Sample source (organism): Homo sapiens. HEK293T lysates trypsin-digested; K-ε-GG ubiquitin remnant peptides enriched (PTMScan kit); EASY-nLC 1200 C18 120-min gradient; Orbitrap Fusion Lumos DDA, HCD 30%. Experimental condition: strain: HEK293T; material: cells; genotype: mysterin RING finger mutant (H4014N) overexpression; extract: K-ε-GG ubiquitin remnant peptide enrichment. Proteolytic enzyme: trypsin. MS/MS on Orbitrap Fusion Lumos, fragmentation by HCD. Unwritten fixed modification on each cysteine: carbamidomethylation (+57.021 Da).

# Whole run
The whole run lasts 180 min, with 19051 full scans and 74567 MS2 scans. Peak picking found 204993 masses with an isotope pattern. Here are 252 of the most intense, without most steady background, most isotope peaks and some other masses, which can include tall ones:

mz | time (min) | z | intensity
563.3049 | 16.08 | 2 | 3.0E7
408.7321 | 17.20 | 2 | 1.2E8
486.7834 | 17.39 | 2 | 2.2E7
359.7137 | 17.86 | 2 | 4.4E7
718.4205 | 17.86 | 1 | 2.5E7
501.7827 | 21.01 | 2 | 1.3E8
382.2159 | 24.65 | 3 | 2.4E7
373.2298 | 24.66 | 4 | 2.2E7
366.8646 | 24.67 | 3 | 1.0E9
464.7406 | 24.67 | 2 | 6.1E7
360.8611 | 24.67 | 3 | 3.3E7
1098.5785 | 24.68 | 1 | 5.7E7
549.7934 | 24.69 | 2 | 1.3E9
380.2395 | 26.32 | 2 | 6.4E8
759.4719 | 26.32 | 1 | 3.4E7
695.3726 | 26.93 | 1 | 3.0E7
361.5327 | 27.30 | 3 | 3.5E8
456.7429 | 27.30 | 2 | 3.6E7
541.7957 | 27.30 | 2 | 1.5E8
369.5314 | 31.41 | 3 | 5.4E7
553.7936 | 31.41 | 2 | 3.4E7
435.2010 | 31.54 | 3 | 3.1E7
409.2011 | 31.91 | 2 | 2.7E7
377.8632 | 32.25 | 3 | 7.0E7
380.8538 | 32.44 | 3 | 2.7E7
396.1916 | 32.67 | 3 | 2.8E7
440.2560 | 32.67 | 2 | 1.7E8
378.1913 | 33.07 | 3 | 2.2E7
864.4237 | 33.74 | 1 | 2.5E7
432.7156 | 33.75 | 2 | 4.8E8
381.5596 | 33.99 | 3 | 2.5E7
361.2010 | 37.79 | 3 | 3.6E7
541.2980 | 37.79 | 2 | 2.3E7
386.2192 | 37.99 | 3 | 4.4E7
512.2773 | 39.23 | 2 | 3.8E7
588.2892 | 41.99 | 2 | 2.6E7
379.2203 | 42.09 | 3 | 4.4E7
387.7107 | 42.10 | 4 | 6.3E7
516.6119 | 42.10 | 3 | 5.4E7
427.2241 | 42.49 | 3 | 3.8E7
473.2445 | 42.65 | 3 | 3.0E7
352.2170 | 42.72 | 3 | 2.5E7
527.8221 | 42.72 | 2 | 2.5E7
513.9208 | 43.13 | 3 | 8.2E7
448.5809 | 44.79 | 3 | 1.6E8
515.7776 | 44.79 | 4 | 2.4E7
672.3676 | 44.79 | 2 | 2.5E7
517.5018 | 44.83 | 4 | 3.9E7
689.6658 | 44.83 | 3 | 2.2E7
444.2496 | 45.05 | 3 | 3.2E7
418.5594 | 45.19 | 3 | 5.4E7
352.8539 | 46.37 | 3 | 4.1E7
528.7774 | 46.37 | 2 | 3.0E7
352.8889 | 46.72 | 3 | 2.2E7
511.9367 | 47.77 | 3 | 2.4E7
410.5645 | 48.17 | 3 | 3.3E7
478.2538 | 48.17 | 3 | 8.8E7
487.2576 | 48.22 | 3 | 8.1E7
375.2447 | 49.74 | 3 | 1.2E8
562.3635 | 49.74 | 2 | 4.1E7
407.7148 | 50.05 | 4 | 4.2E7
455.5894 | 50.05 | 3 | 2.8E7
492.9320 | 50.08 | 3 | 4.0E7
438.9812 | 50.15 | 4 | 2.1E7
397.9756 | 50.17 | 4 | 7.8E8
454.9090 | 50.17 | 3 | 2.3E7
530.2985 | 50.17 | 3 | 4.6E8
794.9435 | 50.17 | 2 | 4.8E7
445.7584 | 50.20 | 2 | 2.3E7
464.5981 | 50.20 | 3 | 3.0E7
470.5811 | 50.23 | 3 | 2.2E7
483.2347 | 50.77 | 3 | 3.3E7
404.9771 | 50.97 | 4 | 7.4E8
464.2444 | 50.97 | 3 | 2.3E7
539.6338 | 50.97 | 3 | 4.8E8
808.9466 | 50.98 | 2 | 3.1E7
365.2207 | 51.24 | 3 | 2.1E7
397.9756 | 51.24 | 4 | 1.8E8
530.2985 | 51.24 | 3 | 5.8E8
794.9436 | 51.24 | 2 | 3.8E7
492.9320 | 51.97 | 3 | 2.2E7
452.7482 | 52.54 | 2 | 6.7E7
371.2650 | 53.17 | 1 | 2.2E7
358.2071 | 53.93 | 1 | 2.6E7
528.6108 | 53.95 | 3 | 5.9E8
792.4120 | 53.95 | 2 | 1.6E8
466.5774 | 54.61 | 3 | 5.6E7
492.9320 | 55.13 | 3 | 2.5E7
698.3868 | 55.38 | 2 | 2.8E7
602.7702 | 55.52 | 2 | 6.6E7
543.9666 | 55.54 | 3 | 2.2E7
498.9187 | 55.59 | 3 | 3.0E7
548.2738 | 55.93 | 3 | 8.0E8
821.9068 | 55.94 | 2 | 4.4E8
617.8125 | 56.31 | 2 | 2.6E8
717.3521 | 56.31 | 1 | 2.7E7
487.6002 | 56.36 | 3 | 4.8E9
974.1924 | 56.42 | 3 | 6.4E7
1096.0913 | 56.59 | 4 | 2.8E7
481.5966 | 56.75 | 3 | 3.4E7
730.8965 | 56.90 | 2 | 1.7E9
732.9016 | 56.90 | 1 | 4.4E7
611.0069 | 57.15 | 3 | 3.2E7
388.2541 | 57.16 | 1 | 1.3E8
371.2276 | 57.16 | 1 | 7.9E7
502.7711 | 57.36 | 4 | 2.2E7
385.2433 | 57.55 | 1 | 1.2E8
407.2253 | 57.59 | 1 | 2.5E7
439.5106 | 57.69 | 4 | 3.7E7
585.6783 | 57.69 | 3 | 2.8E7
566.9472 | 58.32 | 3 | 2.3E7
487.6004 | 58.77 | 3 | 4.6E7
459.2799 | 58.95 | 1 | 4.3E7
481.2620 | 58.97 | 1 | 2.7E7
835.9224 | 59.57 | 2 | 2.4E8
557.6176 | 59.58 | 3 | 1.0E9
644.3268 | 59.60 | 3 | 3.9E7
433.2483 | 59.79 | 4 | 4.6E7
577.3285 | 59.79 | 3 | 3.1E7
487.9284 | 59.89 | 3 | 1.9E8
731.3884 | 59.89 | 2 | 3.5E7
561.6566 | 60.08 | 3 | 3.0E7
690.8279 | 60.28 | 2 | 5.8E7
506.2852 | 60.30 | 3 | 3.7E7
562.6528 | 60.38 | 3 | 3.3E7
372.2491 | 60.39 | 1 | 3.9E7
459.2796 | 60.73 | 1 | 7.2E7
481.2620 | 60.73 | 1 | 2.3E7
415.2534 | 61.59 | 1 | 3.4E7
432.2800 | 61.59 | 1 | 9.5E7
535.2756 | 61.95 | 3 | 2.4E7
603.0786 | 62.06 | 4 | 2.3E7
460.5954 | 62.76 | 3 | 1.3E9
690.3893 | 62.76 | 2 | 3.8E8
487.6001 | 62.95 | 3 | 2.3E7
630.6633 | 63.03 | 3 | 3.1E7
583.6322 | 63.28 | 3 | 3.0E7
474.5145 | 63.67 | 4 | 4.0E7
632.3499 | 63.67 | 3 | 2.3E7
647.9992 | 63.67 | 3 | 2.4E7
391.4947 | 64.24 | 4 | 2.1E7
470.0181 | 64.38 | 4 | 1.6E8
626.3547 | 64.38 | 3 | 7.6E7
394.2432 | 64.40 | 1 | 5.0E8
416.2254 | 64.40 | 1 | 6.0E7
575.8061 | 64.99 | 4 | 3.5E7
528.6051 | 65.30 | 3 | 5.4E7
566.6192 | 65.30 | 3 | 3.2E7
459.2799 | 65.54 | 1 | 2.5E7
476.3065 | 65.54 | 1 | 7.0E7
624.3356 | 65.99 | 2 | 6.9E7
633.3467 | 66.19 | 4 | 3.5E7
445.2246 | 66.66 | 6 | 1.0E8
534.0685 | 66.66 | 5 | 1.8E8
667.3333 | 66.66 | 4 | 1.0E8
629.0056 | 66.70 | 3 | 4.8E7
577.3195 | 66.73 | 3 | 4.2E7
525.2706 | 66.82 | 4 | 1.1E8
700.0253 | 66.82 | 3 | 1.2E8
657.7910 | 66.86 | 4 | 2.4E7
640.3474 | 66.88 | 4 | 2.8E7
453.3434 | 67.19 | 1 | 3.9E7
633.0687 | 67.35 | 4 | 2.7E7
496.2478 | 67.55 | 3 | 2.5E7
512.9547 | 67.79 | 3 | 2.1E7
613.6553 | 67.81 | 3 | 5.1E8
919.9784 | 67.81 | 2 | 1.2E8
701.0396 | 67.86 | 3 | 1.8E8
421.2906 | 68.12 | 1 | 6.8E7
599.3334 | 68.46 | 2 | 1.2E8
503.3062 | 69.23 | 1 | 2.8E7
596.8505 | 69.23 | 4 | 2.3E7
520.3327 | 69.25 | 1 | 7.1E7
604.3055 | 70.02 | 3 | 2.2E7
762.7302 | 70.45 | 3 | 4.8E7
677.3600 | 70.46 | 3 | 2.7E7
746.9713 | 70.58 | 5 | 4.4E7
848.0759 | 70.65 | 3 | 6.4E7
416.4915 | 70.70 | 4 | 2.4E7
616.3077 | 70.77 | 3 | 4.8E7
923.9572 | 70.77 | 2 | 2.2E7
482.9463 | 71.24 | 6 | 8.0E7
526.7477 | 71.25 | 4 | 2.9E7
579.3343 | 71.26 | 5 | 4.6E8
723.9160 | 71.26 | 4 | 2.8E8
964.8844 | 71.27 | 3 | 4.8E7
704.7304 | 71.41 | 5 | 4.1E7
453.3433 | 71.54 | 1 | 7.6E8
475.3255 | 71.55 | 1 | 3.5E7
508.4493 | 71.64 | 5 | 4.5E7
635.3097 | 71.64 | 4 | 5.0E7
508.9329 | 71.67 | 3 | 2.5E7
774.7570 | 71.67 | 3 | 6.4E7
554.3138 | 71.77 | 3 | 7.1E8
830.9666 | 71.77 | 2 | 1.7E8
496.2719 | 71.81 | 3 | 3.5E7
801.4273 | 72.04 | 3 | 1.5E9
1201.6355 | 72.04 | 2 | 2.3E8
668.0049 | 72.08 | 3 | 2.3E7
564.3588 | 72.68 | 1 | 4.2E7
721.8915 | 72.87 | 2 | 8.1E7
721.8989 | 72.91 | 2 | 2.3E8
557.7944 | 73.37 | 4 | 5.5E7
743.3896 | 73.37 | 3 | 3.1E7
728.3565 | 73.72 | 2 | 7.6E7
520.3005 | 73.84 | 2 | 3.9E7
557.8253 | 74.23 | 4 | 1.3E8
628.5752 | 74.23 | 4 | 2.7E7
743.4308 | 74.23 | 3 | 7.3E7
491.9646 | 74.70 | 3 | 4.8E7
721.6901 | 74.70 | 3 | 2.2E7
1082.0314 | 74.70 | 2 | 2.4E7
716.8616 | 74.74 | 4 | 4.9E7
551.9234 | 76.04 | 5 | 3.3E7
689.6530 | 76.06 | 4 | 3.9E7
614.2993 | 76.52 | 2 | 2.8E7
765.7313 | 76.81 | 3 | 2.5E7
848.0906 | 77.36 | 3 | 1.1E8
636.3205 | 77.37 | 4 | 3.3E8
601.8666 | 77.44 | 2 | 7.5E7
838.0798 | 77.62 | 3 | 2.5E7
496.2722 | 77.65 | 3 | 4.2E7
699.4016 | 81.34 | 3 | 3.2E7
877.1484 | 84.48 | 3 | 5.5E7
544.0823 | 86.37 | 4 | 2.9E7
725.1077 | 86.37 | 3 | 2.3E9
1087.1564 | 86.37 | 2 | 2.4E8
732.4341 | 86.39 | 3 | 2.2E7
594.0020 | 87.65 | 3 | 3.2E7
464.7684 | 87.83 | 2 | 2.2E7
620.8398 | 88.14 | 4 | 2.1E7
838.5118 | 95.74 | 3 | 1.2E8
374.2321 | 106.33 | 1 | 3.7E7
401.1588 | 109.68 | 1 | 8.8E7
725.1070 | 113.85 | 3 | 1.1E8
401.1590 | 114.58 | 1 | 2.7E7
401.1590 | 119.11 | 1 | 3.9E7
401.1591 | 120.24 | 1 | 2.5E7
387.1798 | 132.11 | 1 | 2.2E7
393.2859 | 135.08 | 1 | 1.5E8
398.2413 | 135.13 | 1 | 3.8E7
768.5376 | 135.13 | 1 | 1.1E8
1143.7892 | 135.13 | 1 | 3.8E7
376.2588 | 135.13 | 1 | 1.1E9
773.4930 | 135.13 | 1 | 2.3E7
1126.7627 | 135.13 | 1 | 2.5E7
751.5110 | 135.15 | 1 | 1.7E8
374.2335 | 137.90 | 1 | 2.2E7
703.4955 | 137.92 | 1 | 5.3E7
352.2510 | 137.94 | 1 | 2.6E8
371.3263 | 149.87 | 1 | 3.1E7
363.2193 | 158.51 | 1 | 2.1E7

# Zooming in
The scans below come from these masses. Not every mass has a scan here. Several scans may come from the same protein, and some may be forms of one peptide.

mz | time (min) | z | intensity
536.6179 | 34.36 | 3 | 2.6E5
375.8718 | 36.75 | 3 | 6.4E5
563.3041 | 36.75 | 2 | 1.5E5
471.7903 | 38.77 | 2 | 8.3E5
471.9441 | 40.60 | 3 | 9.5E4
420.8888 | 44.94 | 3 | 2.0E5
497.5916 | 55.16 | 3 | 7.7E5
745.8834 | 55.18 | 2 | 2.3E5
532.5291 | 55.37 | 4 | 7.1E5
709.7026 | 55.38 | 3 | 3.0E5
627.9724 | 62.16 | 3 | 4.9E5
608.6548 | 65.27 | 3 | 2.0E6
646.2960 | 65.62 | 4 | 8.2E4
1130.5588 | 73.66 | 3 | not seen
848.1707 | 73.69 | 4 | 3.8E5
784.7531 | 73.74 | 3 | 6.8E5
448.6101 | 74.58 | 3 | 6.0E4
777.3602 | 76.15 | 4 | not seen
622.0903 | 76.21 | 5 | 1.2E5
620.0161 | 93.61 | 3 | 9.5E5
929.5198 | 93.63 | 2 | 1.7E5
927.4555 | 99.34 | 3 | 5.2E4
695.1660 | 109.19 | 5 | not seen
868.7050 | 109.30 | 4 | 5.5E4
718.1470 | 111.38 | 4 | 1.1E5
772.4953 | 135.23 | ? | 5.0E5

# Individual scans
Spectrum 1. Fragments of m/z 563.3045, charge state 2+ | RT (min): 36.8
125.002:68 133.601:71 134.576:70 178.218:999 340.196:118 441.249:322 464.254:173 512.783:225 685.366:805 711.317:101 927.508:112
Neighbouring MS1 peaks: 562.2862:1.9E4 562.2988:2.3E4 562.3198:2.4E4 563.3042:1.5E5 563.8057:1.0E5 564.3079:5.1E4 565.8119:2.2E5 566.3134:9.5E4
Peaks accounted for:
  685.366 y7
  927.508 y8
  464.254 y8++
  512.783 y9++
  441.249 b3
Candidate sequences:
* TPK[GG]PGELGGR | 90%

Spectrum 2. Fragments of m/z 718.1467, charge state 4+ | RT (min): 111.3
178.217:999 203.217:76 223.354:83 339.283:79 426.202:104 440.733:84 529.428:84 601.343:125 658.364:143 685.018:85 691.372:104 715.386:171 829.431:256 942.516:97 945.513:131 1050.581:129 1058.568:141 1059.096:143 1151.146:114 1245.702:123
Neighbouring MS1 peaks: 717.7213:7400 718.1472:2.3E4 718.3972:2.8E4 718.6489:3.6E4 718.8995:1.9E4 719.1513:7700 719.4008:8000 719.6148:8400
Peaks accounted for:
  601.343 y4
  658.364 y5
  715.386 y6
  829.431 y7
  942.516 y8
Candidate sequences:
* GADNLVAINLIVQHIQDILNGGPSK[GG]R | 60%

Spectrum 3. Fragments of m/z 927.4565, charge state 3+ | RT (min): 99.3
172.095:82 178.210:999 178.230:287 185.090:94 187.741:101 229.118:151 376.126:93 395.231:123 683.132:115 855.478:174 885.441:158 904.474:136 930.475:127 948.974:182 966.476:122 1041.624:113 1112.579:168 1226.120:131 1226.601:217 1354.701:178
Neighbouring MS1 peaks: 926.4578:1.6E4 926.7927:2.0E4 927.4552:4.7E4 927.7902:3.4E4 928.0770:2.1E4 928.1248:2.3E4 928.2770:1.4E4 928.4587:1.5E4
Peaks accounted for:
  395.231 y3
  855.478 y6
  1112.579 y8
  1354.701 y10
  1226.120 y20++
  229.118 b2
Candidate sequences:
* IDTPSLEEPSDLEELEQFAK[GG]TFK | 90%

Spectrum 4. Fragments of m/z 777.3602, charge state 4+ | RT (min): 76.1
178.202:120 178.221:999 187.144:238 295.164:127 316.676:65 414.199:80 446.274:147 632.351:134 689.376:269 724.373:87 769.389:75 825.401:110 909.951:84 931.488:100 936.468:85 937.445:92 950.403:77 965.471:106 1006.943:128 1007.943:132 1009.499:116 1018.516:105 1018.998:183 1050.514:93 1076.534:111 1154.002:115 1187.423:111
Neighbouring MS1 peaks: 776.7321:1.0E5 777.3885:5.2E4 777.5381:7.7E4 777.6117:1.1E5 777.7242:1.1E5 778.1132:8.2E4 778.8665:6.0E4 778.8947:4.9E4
Peaks accounted for:
  446.274 y3
  632.351 y4
  316.676 y4++
  689.376 y5
  931.488 y7
  1187.423 b9
  950.403 b15++
  1006.943 b16++
  1076.534 y8-H2O
  1009.499 y16-NH3++
Candidate sequences:
* WLHCDACEDVCDKPLLYEIGWGK[GG]K | 85%

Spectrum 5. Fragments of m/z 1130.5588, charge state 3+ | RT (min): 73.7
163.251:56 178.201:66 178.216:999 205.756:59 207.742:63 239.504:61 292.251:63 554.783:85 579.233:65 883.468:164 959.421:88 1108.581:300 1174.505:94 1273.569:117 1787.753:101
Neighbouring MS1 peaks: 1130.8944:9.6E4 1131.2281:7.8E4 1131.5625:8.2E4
Peaks accounted for:
  883.468 y6
  1108.581 y8
  554.783 y8++
  959.421 b8
  1174.505 b10
  1273.569 b11
  579.233 b10-NH3++
Candidate sequences:
* TREDNDLDSQVSQEGLGPVLQPQPK[GG]SYFK | 60%

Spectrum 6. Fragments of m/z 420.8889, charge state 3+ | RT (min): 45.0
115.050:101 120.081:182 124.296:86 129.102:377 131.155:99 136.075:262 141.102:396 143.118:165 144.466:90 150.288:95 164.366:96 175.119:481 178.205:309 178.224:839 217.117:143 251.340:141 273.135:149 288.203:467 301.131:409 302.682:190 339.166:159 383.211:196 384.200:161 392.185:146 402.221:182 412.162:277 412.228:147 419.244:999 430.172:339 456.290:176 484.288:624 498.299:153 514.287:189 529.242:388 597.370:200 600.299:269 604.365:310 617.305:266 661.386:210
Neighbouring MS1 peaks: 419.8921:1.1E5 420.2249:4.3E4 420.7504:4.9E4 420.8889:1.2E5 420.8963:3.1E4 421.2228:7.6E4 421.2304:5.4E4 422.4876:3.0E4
Peaks accounted for:
  175.119 y1
  288.203 y2
  419.244 y3
  661.386 y4
  301.131 b2
  430.172 b3
  529.242 b4
  402.221 y3-NH3
  412.162 b3-H2O
  273.135 a2
  392.185 internal-YEV
  136.075 immonium Y
Candidate sequences:
* HYEVAK[GG]MLR | 99%

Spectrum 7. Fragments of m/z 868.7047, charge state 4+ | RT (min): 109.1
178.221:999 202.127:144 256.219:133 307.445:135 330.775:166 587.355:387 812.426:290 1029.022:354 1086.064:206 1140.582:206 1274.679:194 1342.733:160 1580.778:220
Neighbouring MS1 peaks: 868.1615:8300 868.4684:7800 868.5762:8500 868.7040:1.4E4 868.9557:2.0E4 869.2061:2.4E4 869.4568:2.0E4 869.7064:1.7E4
Peaks accounted for:
  587.355 y4
  1580.778 y12
  812.426 b7
  1140.582 b10
Candidate sequences:
* GRDLEQILSQYITFVKPAFEEFCLPTK[GG]K | 55%

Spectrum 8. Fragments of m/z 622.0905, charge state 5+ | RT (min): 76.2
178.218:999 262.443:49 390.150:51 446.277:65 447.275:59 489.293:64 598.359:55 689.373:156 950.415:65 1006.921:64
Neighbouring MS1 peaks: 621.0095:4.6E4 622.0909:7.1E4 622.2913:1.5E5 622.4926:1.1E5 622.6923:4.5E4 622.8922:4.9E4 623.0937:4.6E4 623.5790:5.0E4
Same neutral mass as scan 4, in a different charge state and at about the same time. Shared peaks include scan 4's b16++, y3 and y5.
Peaks accounted for:
  446.277 y3
  689.373 y5
  1006.921 b16++
Candidate sequences:
* WLHCDACEDVCDKPLLYEIGWGK[GG]K | 50%
* WLHCDACEDVCDKPLLYEIGWGKK[GG] | 10%

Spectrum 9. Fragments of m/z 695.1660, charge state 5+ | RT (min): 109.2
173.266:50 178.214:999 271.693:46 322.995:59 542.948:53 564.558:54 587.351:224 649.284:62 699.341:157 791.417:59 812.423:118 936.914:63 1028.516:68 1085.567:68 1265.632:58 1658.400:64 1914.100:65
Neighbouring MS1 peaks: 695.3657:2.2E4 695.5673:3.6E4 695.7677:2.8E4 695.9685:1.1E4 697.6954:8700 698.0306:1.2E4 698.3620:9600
Peaks accounted for:
  587.351 y4
  1265.632 y9
  699.341 b6
  812.423 b7
Candidate sequences:
* GRDLEQILSQYITFVKPAFEEFCLPTK[GG]K | 55%

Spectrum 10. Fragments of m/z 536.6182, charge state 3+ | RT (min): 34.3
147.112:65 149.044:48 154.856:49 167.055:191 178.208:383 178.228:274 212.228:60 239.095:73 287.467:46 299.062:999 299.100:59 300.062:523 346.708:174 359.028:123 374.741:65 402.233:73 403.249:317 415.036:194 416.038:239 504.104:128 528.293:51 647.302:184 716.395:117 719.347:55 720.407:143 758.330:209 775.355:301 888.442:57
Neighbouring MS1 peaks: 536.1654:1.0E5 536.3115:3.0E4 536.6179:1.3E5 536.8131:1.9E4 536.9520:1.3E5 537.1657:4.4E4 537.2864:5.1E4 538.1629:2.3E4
Peaks accounted for:
  147.112 y1
  647.302 y5
  775.355 y6
  888.442 y7
  720.407 b5
  758.330 y6-NH3
Candidate sequences:
* K[GG]VSKYIQEQNEK | 55%
* KVSK[GG]YIQEQNEK | 35%

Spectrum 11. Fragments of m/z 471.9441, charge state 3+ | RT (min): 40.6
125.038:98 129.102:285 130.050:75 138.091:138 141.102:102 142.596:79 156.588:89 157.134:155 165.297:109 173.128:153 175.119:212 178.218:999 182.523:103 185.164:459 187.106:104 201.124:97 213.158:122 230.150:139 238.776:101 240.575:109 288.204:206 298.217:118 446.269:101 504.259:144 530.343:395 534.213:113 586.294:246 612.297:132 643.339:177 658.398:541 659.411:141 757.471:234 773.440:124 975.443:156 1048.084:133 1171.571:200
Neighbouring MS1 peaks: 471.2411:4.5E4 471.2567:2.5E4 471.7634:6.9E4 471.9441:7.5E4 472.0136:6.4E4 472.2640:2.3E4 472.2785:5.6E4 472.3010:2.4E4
Peaks accounted for:
  175.119 y1
  288.204 y2
  530.343 y3
  658.398 y4
  643.339 b6
Candidate sequences:
* KASVEQLQK[GG]IR | 95%

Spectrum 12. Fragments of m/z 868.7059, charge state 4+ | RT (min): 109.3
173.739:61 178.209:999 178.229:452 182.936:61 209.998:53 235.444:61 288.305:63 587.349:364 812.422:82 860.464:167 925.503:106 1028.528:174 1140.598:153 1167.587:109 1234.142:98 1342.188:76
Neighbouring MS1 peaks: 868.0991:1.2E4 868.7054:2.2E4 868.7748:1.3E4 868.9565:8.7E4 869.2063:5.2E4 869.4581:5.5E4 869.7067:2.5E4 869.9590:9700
Peaks accounted for:
  587.349 y4
  860.464 y6
  1028.528 y16++
  812.422 b7
  925.503 b8
  1140.598 b10
Candidate sequences:
* GRDLEQILSQYITFVKPAFEEFCLPTK[GG]K | 60%

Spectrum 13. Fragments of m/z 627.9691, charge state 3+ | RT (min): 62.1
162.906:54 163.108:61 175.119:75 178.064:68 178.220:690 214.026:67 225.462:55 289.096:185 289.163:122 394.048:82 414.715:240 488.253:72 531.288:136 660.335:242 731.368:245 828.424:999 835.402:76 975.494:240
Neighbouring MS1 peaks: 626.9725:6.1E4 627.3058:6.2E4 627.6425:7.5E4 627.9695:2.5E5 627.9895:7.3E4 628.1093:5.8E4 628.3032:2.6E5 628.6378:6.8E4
Peaks accounted for:
  175.119 y1
  289.163 y2
  531.288 y4
  660.335 y5
  731.368 y6
  828.424 y7
  414.715 y7++
  975.494 y8
  488.253 y8++
  289.096 b2
Candidate sequences:
* CQFQTK[GG]FPAELENR | 99%

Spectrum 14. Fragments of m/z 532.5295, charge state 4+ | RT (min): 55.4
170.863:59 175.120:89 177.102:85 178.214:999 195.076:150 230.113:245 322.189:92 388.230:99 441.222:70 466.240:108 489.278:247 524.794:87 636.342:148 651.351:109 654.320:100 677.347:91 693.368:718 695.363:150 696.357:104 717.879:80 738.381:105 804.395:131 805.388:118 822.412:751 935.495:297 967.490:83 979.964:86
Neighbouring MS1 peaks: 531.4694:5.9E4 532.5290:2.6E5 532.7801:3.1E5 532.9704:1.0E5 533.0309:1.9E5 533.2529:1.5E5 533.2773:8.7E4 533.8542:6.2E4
Peaks accounted for:
  175.120 y1
  388.230 y3
  489.278 y4
  636.342 y5
  693.368 y6
  822.412 y7
  935.495 y8
  230.113 b2
  717.879 b13++
  804.395 y7-H2O
  805.388 y7-NH3
  322.189 internal-LAH
Candidate sequences:
* TQLAHGSPTGK[GG]IEGFTNVR | 90%

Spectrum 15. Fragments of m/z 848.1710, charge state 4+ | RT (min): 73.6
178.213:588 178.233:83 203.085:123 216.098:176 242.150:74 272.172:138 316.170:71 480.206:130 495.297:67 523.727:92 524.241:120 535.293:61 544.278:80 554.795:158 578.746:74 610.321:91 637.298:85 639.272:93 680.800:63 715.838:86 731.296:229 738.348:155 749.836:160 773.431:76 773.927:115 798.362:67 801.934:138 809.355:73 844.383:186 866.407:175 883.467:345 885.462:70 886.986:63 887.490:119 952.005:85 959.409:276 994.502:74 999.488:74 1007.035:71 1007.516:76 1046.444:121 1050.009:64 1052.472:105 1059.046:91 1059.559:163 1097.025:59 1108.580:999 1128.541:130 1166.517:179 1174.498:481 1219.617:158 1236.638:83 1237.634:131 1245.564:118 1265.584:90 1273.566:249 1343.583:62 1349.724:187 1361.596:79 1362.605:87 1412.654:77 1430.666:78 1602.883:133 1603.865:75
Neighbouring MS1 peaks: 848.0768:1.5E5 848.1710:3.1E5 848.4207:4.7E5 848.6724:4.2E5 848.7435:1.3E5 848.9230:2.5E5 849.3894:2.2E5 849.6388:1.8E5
Peaks accounted for:
  544.278 y4
  883.467 y6
  1108.580 y8
  554.795 y8++
  1236.638 y9
  1349.724 y10
  773.431 y12++
  1602.883 y13
  801.934 y13++
  886.986 y15++
  1059.046 y18++
  731.296 b6
  844.383 b7
  959.409 b8
  480.206 b8++
  1046.444 b9
  523.727 b9++
  1174.498 b10
  1273.566 b11
  637.298 b11++
  680.800 b12++
  809.355 b14++
  994.502 y7-NH3
  1219.617 y9-NH3
  610.321 y9-NH3++
  1007.035 y17-NH3++
  578.746 b10-H2O++
  1343.583 b12-NH3
  216.098 internal-SQ
  242.150 internal-LQ
  773.927 y12++ iso1
  887.490 y15++ iso1
Candidate sequences:
* TREDNDLDSQVSQEGLGPVLQPQPK[GG]SYFK | 99%

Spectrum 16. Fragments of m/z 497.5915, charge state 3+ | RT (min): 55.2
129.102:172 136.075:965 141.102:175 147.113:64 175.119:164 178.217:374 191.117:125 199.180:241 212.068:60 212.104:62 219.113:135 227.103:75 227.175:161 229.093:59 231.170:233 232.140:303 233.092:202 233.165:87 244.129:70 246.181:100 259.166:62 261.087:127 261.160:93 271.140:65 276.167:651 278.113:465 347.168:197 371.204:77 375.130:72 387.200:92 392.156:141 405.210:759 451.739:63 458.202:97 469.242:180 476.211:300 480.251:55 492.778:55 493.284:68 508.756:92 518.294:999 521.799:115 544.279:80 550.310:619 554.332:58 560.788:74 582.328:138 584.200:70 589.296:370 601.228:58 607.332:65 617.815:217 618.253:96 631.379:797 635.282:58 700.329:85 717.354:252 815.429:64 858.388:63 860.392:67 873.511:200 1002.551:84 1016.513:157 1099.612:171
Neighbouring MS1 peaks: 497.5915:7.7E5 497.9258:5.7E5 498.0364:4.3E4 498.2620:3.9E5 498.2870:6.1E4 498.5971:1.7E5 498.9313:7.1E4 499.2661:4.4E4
Peaks accounted for:
  175.119 y1
  276.167 y2
  405.210 y3
  518.294 y4
  631.379 y5
  873.511 y6
  1002.551 y7
  1099.612 y8
  550.310 y8++
  607.332 y9++
  278.113 b2
  392.156 b3
  618.253 b5
  860.392 b6
  387.200 y3-H2O
  492.778 y7-H2O++
  261.087 b2-NH3
  375.130 b3-NH3
  601.228 b5-NH3
  199.180 internal-LL-CO
  212.104 internal-NP
  227.103 internal-PE
  227.175 internal-LL
  229.093 internal-NN
  469.242 internal-PEK[GG]
  582.328 internal-PEK[GG]L
  136.075 immonium Y
  493.284 y7-H2O++ iso1
Candidate sequences:
* YNNPEK[GG]LLETR | 99%

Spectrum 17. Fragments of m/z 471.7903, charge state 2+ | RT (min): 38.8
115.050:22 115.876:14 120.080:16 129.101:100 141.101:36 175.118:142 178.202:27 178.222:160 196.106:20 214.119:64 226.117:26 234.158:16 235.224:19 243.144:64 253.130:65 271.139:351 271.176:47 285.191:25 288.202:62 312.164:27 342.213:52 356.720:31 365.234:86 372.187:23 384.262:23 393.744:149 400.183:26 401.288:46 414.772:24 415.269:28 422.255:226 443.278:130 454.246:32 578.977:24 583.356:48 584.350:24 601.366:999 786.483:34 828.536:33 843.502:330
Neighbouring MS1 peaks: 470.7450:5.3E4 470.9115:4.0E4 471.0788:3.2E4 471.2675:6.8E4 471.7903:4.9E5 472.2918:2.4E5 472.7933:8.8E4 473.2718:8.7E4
Peaks accounted for:
  175.118 y1
  288.202 y2
  401.288 y3
  601.366 y5
  843.502 y6
  422.255 y6++
  342.213 b2
  271.176 y2-NH3
  384.262 y3-NH3
  583.356 y5-H2O
  372.187 internal-K[GG]E
Candidate sequences:
* VK[GG]EALLR | 85%

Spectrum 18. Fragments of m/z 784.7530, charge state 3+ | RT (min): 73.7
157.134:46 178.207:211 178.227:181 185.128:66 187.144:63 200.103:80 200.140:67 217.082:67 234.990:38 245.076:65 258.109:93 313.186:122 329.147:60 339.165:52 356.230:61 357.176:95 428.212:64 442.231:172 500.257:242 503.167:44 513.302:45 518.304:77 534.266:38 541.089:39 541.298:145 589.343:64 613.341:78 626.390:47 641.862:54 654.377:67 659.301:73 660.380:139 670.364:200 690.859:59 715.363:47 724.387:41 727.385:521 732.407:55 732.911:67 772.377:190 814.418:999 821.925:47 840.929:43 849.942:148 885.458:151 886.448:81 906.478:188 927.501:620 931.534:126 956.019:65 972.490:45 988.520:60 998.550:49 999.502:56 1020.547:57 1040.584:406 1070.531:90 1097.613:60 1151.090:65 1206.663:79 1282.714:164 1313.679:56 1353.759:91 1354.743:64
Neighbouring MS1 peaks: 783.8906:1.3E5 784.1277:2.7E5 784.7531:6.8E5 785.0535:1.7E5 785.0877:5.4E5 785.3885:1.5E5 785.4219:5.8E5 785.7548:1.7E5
Peaks accounted for:
  500.257 y5
  613.341 y6
  670.364 y7
  727.385 y8
  814.418 y9
  927.501 y10
  1040.584 y11
  1282.714 y12
  641.862 y12++
  1353.759 y13
  849.942 y16++
  906.478 y17++
  956.019 y18++
  1020.547 y19++
  185.128 b2
  313.186 b3
  442.231 b4
  541.298 b5
  654.377 b6
  999.502 b9
  1070.531 b10
  732.407 y14-H2O++
  732.911 y14-NH3++
  840.929 y16-H2O++
  157.134 a2
  513.302 a5
  626.390 a6
  200.103 internal-AQ
  258.109 internal-QE
  329.147 internal-AQE
  339.165 internal-QEV-H2O
  356.230 internal-K[GG]L
  357.176 internal-QEV
  428.212 internal-AQEV
Candidate sequences:
* LAQEVLGCQAK[GG]LLSGGLGGPNR | 99%

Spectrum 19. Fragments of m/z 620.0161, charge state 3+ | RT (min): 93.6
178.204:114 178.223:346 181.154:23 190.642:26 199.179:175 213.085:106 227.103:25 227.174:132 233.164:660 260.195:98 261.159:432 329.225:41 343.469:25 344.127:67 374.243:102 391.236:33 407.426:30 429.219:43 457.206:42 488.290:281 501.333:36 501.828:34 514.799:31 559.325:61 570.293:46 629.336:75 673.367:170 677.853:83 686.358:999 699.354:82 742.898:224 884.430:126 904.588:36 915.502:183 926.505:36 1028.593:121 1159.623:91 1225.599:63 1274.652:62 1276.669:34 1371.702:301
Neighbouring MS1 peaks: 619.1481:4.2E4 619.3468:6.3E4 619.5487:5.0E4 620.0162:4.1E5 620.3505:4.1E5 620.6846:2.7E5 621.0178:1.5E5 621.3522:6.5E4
Peaks accounted for:
  260.195 y2
  391.236 y3
  488.290 y4
  559.325 y5
  673.367 y6
  915.502 y7
  1028.593 y8
  514.799 y8++
  1159.623 y9
  1274.652 y10
  1371.702 y11
  686.358 y11++
  742.898 y12++
  261.159 b2
  374.243 b3
  677.853 y11-NH3++
  233.164 a2
  199.179 internal-LI-CO
  213.085 internal-PD
  227.174 internal-LI
  344.127 internal-PDM
Candidate sequences:
* FLILPDMLK[GG]NAPMLK | 99%

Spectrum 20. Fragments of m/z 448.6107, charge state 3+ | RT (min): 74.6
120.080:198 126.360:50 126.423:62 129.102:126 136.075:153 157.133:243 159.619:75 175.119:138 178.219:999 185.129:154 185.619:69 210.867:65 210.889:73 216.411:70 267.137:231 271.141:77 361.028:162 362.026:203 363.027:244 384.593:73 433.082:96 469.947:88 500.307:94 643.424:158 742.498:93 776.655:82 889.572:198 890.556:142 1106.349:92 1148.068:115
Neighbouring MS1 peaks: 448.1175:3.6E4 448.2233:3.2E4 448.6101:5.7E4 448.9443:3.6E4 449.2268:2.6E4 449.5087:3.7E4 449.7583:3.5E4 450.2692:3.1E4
Peaks accounted for:
  175.119 y1
  643.424 y4
  742.498 y5
  889.572 y6
  185.129 b2
  157.133 a2
  271.141 internal-AAQ
  120.080 immonium F
Candidate sequences:
* ALAAQFVK[GG]LLR | 99%

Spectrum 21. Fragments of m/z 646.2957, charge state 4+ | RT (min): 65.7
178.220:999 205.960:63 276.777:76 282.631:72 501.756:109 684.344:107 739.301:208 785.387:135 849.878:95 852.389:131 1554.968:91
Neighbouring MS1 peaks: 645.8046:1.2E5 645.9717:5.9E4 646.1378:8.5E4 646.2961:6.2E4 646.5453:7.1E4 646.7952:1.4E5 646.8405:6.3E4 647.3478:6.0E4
Peaks accounted for:
  684.344 y5
  785.387 y6
  739.301 b8
  852.389 b9
Candidate sequences:
* DHSGGIGDICK[GG]SINNDTTYCIK | 60%

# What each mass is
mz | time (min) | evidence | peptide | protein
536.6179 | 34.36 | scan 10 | K[GG]VSKYIQEQNEK (site uncertain) | GOLGA7
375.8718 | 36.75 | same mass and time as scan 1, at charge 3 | TPK[GG]PGELGGR | NGLY1
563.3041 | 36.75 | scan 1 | TPK[GG]PGELGGR | NGLY1
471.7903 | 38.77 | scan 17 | VK[GG]EALLR | NGLY1
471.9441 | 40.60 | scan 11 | KASVEQLQK[GG]IR | NGLY1
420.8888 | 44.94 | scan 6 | HYEVAK[GG]MLR | GIPC3
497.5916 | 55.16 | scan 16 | YNNPEK[GG]LLETR | NGLY1
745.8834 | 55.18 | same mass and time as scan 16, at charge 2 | YNNPEK[GG]LLETR | NGLY1
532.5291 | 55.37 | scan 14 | TQLAHGSPTGK[GG]IEGFTNVR | GIPC3
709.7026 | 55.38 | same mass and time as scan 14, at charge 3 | TQLAHGSPTGK[GG]IEGFTNVR | GIPC3
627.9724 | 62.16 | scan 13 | CQFQTK[GG]FPAELENR | GOLGA7
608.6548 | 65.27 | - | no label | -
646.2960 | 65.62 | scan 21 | DHSGGIGDICK[GG]SINNDTTYCIK (uncertain) | LACTB2, if the peptide is right
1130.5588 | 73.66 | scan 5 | TREDNDLDSQVSQEGLGPVLQPQPK[GG]SYFK (uncertain) | HAX1, if the peptide is right
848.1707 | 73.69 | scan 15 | TREDNDLDSQVSQEGLGPVLQPQPK[GG]SYFK | HAX1
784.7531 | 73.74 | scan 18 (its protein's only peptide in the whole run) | LAQEVLGCQAK[GG]LLSGGLGGPNR | ACTMAP (rests on one peptide)
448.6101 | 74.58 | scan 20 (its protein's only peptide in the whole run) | ALAAQFVK[GG]LLR | MARF1 (rests on one peptide)
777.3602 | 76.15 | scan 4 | WLHCDACEDVCDKPLLYEIGWGK[GG]K | NGLY1
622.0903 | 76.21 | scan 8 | WLHCDACEDVCDKPLLYEIGWGK[GG]K (uncertain) | NGLY1, if the peptide is right
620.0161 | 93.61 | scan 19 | FLILPDMLK[GG]NAPMLK | SNRPD3
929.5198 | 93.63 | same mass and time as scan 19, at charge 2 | FLILPDMLK[GG]NAPMLK | SNRPD3
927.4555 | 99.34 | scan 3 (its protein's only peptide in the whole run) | IDTPSLEEPSDLEELEQFAK[GG]TFK | POU2F1 (rests on one peptide)
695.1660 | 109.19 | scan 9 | GRDLEQILSQYITFVKPAFEEFCLPTK[GG]K (uncertain) | UCK2, if the peptide is right
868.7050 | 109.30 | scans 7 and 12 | GRDLEQILSQYITFVKPAFEEFCLPTK[GG]K (uncertain) | UCK2, if the peptide is right
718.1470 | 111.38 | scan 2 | GADNLVAINLIVQHIQDILNGGPSK[GG]R (uncertain) | UCK2, if the peptide is right
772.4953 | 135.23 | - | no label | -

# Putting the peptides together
- Scans 1, 4, 11, 16 and 17: 5 peptides of Peptide-N(4)-(N-acetyl-beta-glucosaminyl)asparagine amidase (NGLY1, Q96IV0). These scans cover residues 92-102, 295-305, 349-372, 405-411 and 449-458 of its 654 residues. Scan 8 may belong here too.
- Scans 6 and 14: 2 peptides of PDZ domain-containing protein GIPC3 (GIPC3, Q8TF64). These scans cover residues 41-59 and 170-178 of its 312 residues.
- Scans 10 and 13: 2 peptides of Golgin subfamily A member 7 (GOLGA7, Q7Z5G4). These scans cover residues 24-37 and 92-103 of its 137 residues.